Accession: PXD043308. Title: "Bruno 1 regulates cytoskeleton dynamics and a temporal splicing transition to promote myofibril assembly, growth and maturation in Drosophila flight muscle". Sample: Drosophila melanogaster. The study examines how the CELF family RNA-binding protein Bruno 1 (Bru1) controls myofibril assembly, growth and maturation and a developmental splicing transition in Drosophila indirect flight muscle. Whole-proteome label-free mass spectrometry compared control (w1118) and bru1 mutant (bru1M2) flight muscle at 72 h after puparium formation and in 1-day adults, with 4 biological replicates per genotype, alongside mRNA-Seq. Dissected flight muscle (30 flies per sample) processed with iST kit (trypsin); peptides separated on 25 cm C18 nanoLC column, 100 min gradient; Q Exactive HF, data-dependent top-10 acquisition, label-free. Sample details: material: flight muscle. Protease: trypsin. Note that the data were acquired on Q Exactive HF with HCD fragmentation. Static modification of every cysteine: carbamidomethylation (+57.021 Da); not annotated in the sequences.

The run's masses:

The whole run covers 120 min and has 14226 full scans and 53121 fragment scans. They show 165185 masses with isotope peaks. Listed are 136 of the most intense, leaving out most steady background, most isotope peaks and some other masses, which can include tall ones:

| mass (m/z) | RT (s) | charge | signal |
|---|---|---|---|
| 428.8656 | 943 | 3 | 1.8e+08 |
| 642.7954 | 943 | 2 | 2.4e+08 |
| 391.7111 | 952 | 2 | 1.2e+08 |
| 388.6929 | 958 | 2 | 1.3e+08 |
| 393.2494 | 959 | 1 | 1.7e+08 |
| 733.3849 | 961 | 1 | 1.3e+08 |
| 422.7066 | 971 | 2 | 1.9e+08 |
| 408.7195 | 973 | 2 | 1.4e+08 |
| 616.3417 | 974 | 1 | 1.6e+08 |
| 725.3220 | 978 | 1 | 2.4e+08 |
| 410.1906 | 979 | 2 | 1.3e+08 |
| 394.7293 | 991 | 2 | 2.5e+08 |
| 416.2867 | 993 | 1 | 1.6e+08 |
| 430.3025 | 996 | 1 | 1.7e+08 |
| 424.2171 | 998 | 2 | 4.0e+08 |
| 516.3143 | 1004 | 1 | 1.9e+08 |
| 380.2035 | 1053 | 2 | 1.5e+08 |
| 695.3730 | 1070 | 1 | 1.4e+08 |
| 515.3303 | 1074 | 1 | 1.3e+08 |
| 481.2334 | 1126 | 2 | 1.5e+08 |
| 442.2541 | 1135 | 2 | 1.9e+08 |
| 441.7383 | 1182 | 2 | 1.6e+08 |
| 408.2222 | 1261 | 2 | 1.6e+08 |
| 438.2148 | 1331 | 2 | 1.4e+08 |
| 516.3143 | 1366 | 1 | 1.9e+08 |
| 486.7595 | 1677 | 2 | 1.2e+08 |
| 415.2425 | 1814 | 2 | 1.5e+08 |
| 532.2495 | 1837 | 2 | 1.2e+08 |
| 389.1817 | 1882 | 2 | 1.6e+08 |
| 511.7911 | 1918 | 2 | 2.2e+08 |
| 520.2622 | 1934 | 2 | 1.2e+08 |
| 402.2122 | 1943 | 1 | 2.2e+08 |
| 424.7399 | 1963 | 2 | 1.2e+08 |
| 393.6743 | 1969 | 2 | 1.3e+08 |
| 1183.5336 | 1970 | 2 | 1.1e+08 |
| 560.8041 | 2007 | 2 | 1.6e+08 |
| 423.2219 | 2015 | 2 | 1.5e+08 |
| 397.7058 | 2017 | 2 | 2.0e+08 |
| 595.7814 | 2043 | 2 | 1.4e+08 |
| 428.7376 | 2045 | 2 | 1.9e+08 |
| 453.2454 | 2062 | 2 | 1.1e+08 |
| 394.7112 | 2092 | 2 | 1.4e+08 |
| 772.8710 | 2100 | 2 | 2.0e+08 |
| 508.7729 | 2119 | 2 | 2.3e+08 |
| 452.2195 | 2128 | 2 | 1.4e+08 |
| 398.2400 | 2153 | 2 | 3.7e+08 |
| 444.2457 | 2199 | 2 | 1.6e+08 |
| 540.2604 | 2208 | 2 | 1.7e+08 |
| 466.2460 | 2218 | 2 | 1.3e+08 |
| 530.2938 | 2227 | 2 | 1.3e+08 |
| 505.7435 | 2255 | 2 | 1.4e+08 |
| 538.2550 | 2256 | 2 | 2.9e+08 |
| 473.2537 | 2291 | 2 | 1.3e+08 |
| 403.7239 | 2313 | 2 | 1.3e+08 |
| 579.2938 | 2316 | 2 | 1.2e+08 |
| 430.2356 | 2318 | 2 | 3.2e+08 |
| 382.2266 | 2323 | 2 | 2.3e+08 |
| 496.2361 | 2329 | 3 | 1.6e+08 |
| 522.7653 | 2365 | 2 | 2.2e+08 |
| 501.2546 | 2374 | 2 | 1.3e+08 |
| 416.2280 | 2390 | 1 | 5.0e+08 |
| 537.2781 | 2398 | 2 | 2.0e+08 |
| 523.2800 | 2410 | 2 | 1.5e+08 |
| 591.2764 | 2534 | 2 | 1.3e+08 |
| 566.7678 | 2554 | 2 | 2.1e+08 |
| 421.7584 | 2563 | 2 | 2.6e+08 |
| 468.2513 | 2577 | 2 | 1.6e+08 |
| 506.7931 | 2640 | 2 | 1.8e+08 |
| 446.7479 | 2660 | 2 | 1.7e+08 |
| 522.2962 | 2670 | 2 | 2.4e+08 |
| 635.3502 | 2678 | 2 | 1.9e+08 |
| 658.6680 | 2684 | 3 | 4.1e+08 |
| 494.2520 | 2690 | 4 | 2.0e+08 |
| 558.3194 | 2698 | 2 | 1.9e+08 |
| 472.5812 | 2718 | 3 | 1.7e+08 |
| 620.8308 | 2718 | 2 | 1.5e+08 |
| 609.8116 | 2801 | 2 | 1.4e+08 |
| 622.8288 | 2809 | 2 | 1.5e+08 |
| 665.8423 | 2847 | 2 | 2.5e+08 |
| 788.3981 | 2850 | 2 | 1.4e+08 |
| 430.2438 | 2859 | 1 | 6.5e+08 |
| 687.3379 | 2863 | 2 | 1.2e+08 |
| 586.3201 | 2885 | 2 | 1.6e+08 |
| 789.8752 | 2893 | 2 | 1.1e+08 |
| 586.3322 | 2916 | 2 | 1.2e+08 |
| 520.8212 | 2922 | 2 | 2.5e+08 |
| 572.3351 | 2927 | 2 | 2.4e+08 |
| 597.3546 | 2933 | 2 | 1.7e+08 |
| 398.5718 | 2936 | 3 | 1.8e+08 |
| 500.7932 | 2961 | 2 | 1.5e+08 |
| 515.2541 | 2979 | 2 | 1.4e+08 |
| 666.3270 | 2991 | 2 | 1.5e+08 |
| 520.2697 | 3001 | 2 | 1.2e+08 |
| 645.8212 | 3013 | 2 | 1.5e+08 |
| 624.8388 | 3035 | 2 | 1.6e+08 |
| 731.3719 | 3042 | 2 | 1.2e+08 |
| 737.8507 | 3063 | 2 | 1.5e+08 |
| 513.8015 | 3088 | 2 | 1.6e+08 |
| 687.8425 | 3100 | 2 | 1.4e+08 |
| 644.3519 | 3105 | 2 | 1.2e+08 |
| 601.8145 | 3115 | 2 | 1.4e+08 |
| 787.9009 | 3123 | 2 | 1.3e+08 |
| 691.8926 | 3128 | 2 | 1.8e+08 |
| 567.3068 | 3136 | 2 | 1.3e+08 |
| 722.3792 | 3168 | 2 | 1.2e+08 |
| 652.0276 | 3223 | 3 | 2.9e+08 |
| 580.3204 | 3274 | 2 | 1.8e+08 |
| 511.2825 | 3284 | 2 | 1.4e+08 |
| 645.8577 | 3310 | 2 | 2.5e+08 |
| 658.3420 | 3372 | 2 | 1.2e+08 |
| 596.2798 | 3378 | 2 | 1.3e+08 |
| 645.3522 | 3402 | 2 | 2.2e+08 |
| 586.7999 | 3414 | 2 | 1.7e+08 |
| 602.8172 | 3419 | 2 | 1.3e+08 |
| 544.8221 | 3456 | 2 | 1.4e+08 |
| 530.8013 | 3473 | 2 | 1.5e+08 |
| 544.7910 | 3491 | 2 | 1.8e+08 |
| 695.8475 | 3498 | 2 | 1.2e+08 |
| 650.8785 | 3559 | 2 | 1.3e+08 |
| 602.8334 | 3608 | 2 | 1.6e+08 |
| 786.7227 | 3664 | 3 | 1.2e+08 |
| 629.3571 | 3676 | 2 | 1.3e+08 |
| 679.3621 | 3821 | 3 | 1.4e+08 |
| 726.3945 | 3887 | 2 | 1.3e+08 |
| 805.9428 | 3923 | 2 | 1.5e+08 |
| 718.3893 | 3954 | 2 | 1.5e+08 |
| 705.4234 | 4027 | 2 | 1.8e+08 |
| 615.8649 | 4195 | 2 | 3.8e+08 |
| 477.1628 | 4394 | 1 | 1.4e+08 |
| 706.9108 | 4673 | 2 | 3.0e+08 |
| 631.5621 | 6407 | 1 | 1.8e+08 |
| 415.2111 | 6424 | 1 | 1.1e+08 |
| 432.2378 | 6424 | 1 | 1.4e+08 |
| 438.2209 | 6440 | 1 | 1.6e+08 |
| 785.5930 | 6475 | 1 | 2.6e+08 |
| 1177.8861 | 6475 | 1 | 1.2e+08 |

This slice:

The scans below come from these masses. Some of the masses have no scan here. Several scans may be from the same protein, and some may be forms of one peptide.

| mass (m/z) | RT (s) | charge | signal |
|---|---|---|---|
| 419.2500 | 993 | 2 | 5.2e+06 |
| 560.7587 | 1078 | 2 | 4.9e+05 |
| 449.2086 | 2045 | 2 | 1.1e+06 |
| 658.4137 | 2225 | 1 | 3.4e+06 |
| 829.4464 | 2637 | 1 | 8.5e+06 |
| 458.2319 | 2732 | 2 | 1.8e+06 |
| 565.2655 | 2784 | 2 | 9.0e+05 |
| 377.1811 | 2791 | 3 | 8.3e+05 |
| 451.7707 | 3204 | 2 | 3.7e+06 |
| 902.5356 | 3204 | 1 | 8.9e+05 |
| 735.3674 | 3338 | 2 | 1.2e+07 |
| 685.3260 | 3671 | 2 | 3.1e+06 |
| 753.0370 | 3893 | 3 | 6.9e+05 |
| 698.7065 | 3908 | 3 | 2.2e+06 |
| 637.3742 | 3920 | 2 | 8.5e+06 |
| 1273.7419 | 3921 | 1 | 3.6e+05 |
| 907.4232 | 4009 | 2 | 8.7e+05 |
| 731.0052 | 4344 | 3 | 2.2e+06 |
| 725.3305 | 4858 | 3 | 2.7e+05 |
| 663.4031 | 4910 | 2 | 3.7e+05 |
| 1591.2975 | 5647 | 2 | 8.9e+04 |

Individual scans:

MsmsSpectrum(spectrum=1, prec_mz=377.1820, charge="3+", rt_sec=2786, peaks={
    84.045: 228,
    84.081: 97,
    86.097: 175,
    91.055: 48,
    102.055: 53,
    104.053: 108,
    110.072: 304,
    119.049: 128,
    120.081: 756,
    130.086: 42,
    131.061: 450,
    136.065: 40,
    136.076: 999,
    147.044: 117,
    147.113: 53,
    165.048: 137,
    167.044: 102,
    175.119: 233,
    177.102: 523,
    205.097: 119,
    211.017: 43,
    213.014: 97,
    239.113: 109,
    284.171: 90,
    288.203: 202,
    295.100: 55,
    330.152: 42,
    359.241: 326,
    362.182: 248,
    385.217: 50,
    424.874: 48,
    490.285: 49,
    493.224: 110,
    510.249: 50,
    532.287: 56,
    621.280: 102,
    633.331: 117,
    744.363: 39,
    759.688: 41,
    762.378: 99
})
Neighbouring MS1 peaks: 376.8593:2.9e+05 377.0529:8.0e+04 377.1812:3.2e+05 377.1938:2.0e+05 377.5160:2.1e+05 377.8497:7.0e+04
Ion assignments: 84.045 = imm. E-18, 84.081 = imm. K-17, 102.055 = imm. E, 110.072 = imm. H, 120.081 = imm. F, 130.086 = y1-17, 136.076 = imm. Y, 147.113 = y1, 284.171 = y2, 385.217 = y3, 532.287 = y4, 633.331 = y5, 744.363 = y6-18, 762.378 = y6
ID: YGFETFTHK (secure, 99%)
Protein: Aldehyde dehydrogenase type III, isoform Q (Aldh-III, A0A0C4DHC8)

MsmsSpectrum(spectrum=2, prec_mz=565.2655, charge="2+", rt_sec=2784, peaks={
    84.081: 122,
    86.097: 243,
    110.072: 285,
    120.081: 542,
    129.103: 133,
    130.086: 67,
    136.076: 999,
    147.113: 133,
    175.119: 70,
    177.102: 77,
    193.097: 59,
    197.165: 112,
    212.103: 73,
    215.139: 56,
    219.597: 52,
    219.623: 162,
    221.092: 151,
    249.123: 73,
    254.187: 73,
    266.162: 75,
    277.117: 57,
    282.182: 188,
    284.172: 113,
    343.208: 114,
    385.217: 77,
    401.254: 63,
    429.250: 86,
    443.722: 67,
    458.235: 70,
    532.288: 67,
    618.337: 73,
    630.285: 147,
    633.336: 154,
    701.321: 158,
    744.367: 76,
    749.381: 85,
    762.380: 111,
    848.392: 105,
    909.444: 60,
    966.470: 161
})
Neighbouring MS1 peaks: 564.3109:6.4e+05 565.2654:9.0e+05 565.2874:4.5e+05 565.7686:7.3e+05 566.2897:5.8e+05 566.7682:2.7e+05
Same neutral mass as scan 1, in a different charge state and at about the same time. Recurring here: that scan's y1, y2, y3, y4, y5 and y6.
Ion assignments: 84.081 = imm. K-17, 110.072 = imm. H, 120.081 = imm. F, 129.103 = y1-18, 130.086 = y1-17, 136.076 = imm. Y, 147.113 = y1, 193.097 = a2, 221.092 = b2, 249.123 = int. TF, 266.162 = y2-18, 277.117 = int. FE, 284.172 = y2, 385.217 = y3, 532.288 = y4, 633.336 = y5, 744.367 = y6-18, 762.380 = y6, 909.444 = y7, 966.470 = y8
ID: YGFETFTHK (probable, 90%)
Protein: Aldehyde dehydrogenase type III, isoform Q (Aldh-III, A0A0C4DHC8)

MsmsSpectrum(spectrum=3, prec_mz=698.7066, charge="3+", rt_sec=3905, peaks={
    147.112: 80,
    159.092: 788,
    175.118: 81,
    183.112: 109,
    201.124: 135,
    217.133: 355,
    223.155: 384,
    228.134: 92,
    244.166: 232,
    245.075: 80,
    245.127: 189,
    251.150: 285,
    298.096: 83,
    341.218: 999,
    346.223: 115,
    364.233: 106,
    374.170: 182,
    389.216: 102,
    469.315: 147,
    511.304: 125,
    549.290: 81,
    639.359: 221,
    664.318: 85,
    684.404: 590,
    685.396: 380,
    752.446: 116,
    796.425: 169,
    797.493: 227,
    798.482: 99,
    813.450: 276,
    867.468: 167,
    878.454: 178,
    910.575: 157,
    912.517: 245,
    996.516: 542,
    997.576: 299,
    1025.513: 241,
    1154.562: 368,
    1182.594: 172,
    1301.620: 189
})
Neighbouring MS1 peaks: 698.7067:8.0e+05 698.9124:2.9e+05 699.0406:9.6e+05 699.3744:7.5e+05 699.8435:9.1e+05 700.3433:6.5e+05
Ion assignments: 147.112 = y1, 159.092 = imm. W, 223.155 = a2, 228.134 = int. VQ, 244.166 = y2, 245.075 = int. DE, 251.150 = b2, 341.218 = y3, 346.223 = b3-18, 364.233 = b3, 389.216 = int. LFQ, 469.315 = y4, 511.304 = b4, 639.359 = b5, 685.396 = y6, 752.446 = b6, 796.425 = y7-17, 813.450 = y7, 867.468 = b7, 912.517 = y8, 996.516 = b8, 1182.594 = b9
ID: HILFQLDEWVQSEKPPK (secure, 99%)
Protein: Aldehyde dehydrogenase type III, isoform Q (Aldh-III, A0A0C4DHC8)

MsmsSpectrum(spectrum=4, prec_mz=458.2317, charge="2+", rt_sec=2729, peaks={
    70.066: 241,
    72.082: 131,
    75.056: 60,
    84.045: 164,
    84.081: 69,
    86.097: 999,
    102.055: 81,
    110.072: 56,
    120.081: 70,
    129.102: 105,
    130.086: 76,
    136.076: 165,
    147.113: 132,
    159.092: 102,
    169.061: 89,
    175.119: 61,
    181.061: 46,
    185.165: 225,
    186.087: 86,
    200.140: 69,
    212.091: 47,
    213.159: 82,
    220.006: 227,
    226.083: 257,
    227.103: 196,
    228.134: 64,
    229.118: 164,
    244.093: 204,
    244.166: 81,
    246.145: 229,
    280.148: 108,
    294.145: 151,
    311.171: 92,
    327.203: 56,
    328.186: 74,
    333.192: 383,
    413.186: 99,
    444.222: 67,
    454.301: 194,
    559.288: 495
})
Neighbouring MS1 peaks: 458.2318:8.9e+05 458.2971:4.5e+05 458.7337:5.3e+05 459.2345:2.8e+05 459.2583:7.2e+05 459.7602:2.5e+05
Ion assignments: 70.066 = imm. P, 84.045 = imm. E-18, 84.081 = imm. K-17, 86.097 = imm. L/I, 102.055 = a1, 129.102 = y1-18, 130.086 = y1-17, 147.113 = y1, 159.092 = imm. W, 200.140 = int. NI-28, 226.083 = b2-18, 227.103 = int. PE, 228.134 = int. NI, 244.093 = b2, 280.148 = y4^2+, 333.192 = y2, 444.222 = y3-18, 559.288 = y4
ID: ENIPEWK (secure, 98%)
Protein: ribose-phosphate diphosphokinase (Prps, Q9VT33)

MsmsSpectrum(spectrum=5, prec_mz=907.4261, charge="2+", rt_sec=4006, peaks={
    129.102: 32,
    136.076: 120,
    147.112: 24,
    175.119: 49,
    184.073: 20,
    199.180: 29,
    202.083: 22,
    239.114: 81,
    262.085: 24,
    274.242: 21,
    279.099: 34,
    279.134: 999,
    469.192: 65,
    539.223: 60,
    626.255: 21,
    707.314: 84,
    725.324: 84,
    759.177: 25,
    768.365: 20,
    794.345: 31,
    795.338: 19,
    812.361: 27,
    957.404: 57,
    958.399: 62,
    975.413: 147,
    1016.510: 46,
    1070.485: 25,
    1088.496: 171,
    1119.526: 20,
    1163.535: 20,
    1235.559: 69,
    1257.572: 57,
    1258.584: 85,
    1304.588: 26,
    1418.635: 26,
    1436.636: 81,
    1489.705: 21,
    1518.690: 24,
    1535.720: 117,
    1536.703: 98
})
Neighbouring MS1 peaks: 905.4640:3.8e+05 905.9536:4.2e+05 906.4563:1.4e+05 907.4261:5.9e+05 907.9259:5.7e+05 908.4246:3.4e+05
Ion assignments: 136.076 = imm. Y, 184.073 = int. SN-18, 202.083 = int. SN, 239.114 = b2, 279.134 = y2, 539.223 = b5, 626.255 = b6, 707.314 = b7-18, 725.324 = b7, 768.365 = b14^2+, 794.345 = b8-18, 795.338 = b8-17, 812.361 = b8, 957.404 = b9-18, 958.399 = b9-17, 975.413 = b9, 1070.485 = b10-18, 1088.496 = b10, 1235.559 = b11, 1258.584 = y11-17, 1304.588 = b12-18, 1418.635 = b13-18, 1436.636 = b13, 1518.690 = b14-17, 1535.720 = b14
ID: THNGESVSYLFSNVPY (secure, 99%)
Protein: ribose-phosphate diphosphokinase (Prps, Q9VT33)

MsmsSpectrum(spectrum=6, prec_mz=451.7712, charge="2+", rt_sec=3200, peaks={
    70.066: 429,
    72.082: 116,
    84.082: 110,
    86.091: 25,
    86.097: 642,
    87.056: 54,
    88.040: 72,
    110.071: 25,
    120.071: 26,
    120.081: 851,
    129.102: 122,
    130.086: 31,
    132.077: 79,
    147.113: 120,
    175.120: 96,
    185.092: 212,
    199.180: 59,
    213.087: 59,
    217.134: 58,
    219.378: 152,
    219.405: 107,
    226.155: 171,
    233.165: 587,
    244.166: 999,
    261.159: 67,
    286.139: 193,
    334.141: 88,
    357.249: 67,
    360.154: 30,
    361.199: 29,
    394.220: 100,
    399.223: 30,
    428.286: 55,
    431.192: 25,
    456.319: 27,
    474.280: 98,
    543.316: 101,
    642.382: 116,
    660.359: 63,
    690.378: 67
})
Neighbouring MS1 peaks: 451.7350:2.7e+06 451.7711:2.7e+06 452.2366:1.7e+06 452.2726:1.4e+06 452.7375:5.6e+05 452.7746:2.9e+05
Ion assignments: 70.066 = imm. P, 72.082 = imm. V, 84.082 = imm. K-17, 86.097 = imm. L/I, 88.040 = imm. D, 120.081 = imm. F, 129.102 = y1-18, 130.086 = y1-17, 147.113 = y1, 226.155 = y2-18, 233.165 = a2, 244.166 = y2, 261.159 = b2, 286.139 = int. ADV, 357.249 = y3, 399.223 = int. IADV, 456.319 = y4, 642.382 = y6
ID: FIADVIPK (secure, 99%)
Protein: Aldehyde dehydrogenase type III, isoform Q (Aldh-III, A0A0C4DHC8)
Looks chimeric with: DPFDALPK (2+, m/z 451.73): 213.087 = b2, 360.154 = b3, 428.286 = y4, 543.316 = y5, 690.378 = y6

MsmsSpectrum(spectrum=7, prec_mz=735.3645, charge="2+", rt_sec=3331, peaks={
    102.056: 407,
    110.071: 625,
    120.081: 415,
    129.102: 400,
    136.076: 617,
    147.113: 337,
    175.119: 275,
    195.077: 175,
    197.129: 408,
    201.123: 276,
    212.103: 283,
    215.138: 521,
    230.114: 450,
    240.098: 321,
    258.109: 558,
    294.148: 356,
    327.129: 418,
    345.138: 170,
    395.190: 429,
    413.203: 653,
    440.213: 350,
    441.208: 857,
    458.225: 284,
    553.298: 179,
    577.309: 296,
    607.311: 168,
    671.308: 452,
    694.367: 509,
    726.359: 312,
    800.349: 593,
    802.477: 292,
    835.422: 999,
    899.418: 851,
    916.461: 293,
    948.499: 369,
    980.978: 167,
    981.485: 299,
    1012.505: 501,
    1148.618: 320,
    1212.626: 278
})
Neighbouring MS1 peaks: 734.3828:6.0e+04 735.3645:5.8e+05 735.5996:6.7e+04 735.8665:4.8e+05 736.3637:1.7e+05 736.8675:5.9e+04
Ion assignments: 102.056 = imm. E, 120.081 = imm. F, 129.102 = y1-18, 147.113 = y1, 201.123 = int. SL, 230.114 = a2, 240.098 = b2-18, 258.109 = b2, 294.148 = y2, 327.129 = b3-18, 345.138 = b3, 440.213 = b4-18, 441.208 = y7-18^2+, 458.225 = b4, 553.298 = b5-18, 607.311 = y5-64, 671.308 = y5, 726.359 = parent-18^2+, 800.349 = y6, 835.422 = y7-64, 899.418 = y7, 948.499 = y8-64, 1012.505 = y8, 1148.618 = y10-64, 1212.626 = y10
ID: QESLIVETEFM(+15.99)K (secure, 99%)
Protein: Aldehyde dehydrogenase type III, isoform Q (Aldh-III, A0A0C4DHC8)

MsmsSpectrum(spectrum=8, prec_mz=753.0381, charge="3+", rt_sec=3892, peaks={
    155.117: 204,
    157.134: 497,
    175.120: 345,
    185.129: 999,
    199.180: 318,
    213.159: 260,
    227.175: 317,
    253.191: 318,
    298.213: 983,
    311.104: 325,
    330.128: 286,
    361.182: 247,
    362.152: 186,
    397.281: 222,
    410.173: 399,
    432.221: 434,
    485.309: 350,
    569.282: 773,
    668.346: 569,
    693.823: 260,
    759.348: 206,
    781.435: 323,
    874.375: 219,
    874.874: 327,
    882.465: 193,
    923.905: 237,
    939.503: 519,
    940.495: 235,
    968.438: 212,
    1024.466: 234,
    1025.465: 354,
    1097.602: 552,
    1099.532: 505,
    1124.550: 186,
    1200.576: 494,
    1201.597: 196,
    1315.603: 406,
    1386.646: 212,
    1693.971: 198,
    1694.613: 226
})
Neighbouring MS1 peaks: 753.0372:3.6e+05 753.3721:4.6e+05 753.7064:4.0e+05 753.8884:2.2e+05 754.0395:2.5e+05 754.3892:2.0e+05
Ion assignments: 157.134 = a2, 175.120 = y1, 185.129 = b2, 199.180 = int. IL-28, 213.159 = int. LV, 227.175 = int. IL, 298.213 = b3, 330.128 = int. VDD, 361.182 = y3, 397.281 = int. AILV, 432.221 = y4, 569.282 = y5, 668.346 = y6, 693.823 = y13^2+, 759.348 = y14^2+, 781.435 = y7, 874.375 = y16^2+, 874.874 = y16^2+ isotope, 882.465 = y8, 923.905 = y17^2+, 939.503 = y9, 1099.532 = y10, 1200.576 = y11, 1315.603 = y12, 1386.646 = y13
ID: IAILVDDMADTCGTIVHAADR (secure, 99%)
Protein: ribose-phosphate diphosphokinase (Prps, Q9VT33)

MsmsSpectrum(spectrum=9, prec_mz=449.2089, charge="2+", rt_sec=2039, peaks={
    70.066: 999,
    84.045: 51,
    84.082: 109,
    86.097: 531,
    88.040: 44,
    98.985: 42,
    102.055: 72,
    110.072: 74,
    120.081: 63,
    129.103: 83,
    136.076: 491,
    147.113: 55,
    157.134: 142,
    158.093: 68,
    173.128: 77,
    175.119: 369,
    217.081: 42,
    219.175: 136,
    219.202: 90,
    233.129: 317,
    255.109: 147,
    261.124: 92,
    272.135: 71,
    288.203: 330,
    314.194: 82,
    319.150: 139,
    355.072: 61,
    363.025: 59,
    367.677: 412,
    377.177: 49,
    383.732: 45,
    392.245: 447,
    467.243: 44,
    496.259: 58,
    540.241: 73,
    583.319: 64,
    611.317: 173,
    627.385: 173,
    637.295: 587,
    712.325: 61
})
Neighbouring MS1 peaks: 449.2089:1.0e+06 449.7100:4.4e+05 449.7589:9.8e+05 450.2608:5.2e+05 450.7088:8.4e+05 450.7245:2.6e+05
Ion assignments: 70.066 = imm. P, 88.040 = imm. D, 136.076 = imm. Y, 158.093 = y1-17, 175.119 = y1, 233.129 = a2, 261.124 = b2, 272.135 = y2-18, 319.150 = y5^2+, 367.677 = y6^2+, 377.177 = y3, 540.241 = y4, 637.295 = y5
ID: YPPYSDR (secure, 98%)
Protein: Aldehyde dehydrogenase type III, isoform Q (Aldh-III, A0A0C4DHC8)

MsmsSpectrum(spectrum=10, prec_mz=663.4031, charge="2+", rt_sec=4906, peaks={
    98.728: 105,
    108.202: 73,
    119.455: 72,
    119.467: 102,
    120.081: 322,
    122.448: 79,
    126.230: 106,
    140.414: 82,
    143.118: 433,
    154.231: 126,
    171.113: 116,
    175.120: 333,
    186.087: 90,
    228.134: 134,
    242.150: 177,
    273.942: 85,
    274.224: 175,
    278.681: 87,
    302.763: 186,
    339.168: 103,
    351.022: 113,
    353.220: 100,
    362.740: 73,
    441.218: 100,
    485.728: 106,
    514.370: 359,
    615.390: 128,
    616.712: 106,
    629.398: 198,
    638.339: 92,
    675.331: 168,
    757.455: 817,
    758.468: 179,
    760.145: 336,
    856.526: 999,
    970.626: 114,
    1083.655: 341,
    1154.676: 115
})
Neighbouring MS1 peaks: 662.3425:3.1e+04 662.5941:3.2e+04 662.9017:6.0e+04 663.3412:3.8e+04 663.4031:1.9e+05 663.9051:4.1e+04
Ion assignments: none made
ID: no peptide assigned

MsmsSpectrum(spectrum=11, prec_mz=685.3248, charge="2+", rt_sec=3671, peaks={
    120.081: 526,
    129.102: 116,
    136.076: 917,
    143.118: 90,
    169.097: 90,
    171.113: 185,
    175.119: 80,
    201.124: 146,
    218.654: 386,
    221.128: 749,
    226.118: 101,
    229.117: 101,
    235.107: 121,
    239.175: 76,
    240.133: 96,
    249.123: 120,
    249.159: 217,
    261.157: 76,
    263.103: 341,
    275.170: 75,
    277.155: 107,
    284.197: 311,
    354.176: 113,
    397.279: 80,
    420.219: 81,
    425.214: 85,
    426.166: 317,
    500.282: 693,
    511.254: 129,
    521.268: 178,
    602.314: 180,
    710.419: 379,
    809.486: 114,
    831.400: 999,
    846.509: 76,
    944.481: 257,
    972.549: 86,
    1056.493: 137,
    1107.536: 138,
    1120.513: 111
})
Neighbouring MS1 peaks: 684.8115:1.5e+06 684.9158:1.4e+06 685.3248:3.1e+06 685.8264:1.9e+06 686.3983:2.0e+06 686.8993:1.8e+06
Ion assignments: 120.081 = imm. F, 136.076 = imm. Y, 175.119 = y1, 235.107 = a2, 249.159 = int. YI-28, 263.103 = b2, 277.155 = int. YI, 420.219 = y4, 426.166 = b3, 521.268 = y5, 831.400 = y7, 944.481 = y8, 1107.536 = y9
ID: FDYIFYTGSTR (secure, 99%)
Protein: Aldehyde dehydrogenase type III, isoform Q (Aldh-III, A0A0C4DHC8)
Looks chimeric with: AVIIYVPIPQQK (2+, m/z 684.92): 171.113 = b2, 275.170 = y2, 284.197 = b3, 397.279 = b4, 500.282 = y4, 710.419 = y6, 809.486 = y7, 972.549 = y8

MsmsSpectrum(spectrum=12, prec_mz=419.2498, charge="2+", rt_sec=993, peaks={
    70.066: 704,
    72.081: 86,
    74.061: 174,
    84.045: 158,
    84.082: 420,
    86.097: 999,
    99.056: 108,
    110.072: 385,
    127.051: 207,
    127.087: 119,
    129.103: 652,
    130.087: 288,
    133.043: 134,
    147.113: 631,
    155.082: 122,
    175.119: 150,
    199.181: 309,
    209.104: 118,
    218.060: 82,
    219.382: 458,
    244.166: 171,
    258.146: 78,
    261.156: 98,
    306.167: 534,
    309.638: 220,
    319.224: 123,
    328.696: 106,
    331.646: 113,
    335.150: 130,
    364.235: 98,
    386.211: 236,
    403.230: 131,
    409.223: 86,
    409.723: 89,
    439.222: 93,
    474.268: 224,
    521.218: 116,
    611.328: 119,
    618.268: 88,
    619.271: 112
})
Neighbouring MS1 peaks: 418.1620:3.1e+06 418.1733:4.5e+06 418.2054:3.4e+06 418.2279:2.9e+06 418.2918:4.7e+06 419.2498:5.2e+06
Ion assignments: 84.082 = imm. K-17, 86.097 = imm. L/I, 110.072 = imm. H, 129.103 = y1-18, 130.087 = y1-17, 147.113 = y1, 199.181 = a2, 209.104 = int. HA, 261.156 = y2, 306.167 = y6^2+, 364.235 = b3, 403.230 = y4, 474.268 = y5, 611.328 = y6
ID: IIHAAANK (secure, 99%)
Protein: Aldehyde dehydrogenase type III, isoform Q (Aldh-III, A0A0C4DHC8)

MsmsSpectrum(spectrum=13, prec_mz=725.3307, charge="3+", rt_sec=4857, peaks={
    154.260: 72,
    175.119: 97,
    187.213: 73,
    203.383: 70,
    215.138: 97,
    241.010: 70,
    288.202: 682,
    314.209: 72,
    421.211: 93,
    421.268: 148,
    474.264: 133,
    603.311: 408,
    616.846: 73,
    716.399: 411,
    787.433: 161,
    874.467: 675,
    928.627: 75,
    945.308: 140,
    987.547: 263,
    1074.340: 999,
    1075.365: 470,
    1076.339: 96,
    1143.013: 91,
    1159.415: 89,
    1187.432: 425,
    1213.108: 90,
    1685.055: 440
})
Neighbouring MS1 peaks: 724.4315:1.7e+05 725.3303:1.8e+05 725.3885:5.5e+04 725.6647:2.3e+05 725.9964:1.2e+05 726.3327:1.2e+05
Ion assignments: 175.119 = y1, 288.202 = y2, 314.209 = int. IIS, 474.264 = y4, 603.311 = y5, 716.399 = y6, 787.433 = y7, 874.467 = y8, 945.308 = b7, 987.547 = y9, 1074.340 = b8, 1187.432 = b9
ID: CYEEHEN(-17.03)EIISALEADLR (favoured, 65%); or something unlisted (outside chance, 35%)
Protein: Aldehyde dehydrogenase type III, isoform Q (Aldh-III, A0A0C4DHC8), if the peptide is right

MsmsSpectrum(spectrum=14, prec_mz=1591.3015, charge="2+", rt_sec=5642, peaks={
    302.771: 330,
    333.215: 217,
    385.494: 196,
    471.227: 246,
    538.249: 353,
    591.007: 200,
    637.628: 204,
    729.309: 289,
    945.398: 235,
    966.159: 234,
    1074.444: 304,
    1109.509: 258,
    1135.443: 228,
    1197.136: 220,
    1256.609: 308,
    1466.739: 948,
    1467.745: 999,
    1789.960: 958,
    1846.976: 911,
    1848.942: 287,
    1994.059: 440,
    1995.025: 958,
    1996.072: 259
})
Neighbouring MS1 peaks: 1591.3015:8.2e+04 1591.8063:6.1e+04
Ion assignments: 471.227 = int. PIME, 538.249 = b5-18, 729.309 = int. PIMEEE, 945.398 = b8, 1074.444 = b9, 1256.609 = y11, 1466.739 = y13, 1467.745 = y13 isotope, 1789.960 = y16, 1846.976 = y17, 1994.059 = y18
ID: ETDPIMEEEIFGPILPIFNVESAYDAIK isolated at M+1 (probable, 90%)
Protein: Aldehyde dehydrogenase type III, isoform Q (Aldh-III, A0A0C4DHC8)

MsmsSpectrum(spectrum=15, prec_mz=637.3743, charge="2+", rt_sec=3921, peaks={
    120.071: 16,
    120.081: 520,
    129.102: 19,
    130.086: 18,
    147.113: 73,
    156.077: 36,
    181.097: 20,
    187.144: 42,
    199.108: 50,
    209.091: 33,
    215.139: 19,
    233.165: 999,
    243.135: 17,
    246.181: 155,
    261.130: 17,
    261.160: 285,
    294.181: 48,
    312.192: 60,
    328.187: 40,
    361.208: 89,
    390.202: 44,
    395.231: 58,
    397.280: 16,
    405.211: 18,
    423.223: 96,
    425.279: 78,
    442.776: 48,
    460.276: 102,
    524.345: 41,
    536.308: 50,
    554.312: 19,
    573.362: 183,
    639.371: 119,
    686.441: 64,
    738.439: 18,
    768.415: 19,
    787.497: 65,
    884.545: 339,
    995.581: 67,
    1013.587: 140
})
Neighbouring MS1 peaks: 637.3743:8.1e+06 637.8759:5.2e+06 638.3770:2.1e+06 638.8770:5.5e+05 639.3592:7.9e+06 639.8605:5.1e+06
Ion assignments: 120.081 = imm. F, 129.102 = y1-18, 130.086 = y1-17, 147.113 = y1, 181.097 = int. PT-18, 187.144 = int. TI-28, 199.108 = int. PT, 215.139 = int. TI, 233.165 = a2, 243.135 = int. IE, 246.181 = y2, 261.160 = b2, 294.181 = int. PTI-18, 312.192 = int. PTI, 328.187 = int. LVD, 361.208 = y3, 390.202 = b3, 425.279 = int. PTIL, 442.776 = y8^2+, 460.276 = y4, 524.345 = int. PTILV, 573.362 = y5, 639.371 = int. PTILVD, 686.441 = y6, 787.497 = y7, 884.545 = y8, 995.581 = y9-18, 1013.587 = y9
ID: FIEPTILVDVK (secure, 99%)
Protein: Aldehyde dehydrogenase type III, isoform Q (Aldh-III, A0A0C4DHC8)

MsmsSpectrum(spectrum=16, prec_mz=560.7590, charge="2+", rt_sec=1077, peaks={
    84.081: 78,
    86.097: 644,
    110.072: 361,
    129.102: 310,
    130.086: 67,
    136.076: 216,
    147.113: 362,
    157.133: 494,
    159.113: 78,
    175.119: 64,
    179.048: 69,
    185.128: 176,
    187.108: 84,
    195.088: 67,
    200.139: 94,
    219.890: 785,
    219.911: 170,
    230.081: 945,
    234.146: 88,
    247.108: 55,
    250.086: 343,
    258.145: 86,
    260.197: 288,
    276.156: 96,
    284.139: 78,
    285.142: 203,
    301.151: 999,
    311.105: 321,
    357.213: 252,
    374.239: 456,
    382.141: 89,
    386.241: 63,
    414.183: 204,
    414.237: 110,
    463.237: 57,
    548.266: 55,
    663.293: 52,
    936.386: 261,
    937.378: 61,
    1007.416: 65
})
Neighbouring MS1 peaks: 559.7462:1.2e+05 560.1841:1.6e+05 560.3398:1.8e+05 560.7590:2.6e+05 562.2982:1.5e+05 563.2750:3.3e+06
Ion assignments: 84.081 = imm. K-17, 86.097 = imm. L/I, 129.102 = y1-18, 130.086 = y1-17, 147.113 = y1, 157.133 = a2, 185.128 = b2, 234.146 = y2, 548.266 = y5, 663.293 = y6, 936.386 = y9, 1007.416 = y10
ID: LAGSEDNAESK (secure, 99%)
Protein: ribose-phosphate diphosphokinase (Prps, Q9VT33)

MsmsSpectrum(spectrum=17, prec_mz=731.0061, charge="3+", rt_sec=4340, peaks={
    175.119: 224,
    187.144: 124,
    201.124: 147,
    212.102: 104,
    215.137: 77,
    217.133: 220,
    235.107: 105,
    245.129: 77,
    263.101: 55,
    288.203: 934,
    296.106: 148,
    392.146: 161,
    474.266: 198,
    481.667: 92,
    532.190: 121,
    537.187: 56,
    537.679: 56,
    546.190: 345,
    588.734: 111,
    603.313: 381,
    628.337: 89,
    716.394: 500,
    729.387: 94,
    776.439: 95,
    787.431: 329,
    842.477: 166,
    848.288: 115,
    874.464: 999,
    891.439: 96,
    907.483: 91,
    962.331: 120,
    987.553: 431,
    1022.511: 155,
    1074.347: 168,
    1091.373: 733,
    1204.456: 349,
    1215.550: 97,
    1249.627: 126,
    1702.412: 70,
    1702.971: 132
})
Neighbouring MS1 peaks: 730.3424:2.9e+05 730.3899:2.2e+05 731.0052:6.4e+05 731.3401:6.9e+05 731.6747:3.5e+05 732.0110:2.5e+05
Ion assignments: 175.119 = y1, 201.124 = int. IS, 288.203 = y2, 296.106 = a2, 474.266 = y4, 481.667 = b7^2+, 537.187 = b8-18^2+, 537.679 = b8-17^2+, 546.190 = b8^2+, 603.313 = y5, 716.394 = y6, 787.431 = y7, 848.288 = b6, 874.464 = y8, 962.331 = b7, 987.553 = y9, 1074.347 = b8-17, 1091.373 = b8, 1204.456 = b9
ID: CYEEHENEIISALEADLR (secure, 99%)
Protein: Aldehyde dehydrogenase type III, isoform Q (Aldh-III, A0A0C4DHC8)
Looks chimeric with: DFELILTPQDLR (2+, m/z 730.39): 263.101 = b2, 392.146 = b3, 628.337 = y5, 729.387 = y6, 842.477 = y7

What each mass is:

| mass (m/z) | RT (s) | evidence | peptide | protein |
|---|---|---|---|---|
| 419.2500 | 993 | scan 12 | IIHAAANK | Aldh-III |
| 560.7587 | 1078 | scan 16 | LAGSEDNAESK | Prps |
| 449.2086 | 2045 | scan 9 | YPPYSDR | Aldh-III |
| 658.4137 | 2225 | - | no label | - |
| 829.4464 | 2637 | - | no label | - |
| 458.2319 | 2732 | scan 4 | ENIPEWK | Prps |
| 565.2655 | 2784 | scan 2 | YGFETFTHK | Aldh-III |
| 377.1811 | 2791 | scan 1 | YGFETFTHK | Aldh-III |
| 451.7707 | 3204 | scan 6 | FIADVIPK | Aldh-III |
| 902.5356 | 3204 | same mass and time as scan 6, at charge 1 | FIADVIPK | Aldh-III |
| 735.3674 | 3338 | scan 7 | QESLIVETEFM(+15.99)K | Aldh-III |
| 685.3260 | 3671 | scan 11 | FDYIFYTGSTR | Aldh-III |
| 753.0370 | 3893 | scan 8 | IAILVDDMADTCGTIVHAADR | Prps |
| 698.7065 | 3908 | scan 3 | HILFQLDEWVQSEKPPK | Aldh-III |
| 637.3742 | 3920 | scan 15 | FIEPTILVDVK | Aldh-III |
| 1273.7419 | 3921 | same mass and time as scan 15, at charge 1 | FIEPTILVDVK | Aldh-III |
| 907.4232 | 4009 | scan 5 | THNGESVSYLFSNVPY | Prps |
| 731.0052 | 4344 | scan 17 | CYEEHENEIISALEADLR | Aldh-III |
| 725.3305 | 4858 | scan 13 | CYEEHEN(-17.03)EIISALEADLR (uncertain) | Aldh-III, if the peptide is right |
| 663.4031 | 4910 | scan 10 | no label | - |
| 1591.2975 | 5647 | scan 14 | ETDPIMEEEIFGPILPIFNVESAYDAIK isolated at M+1 | Aldh-III |

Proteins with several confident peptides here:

- Scans 1, 2, 3, 6, 7, 9, 11, 12, 14, 15 and 17: 10 peptides of Aldehyde dehydrogenase type III, isoform Q (Aldh-III, A0A0C4DHC8). These scans cover residues 102-119, 123-134, 139-155, 215-222, 247-257, 261-268, 381-419, 483-491 and 511-517 of its 564 residues. Scan 13 may belong here too.
- Scans 4, 5, 8 and 16: 4 peptides of ribose-phosphate diphosphokinase (Prps, Q9VT33). These scans cover residues 150-160, 227-233, 285-305 and 373-388 of its 388 residues.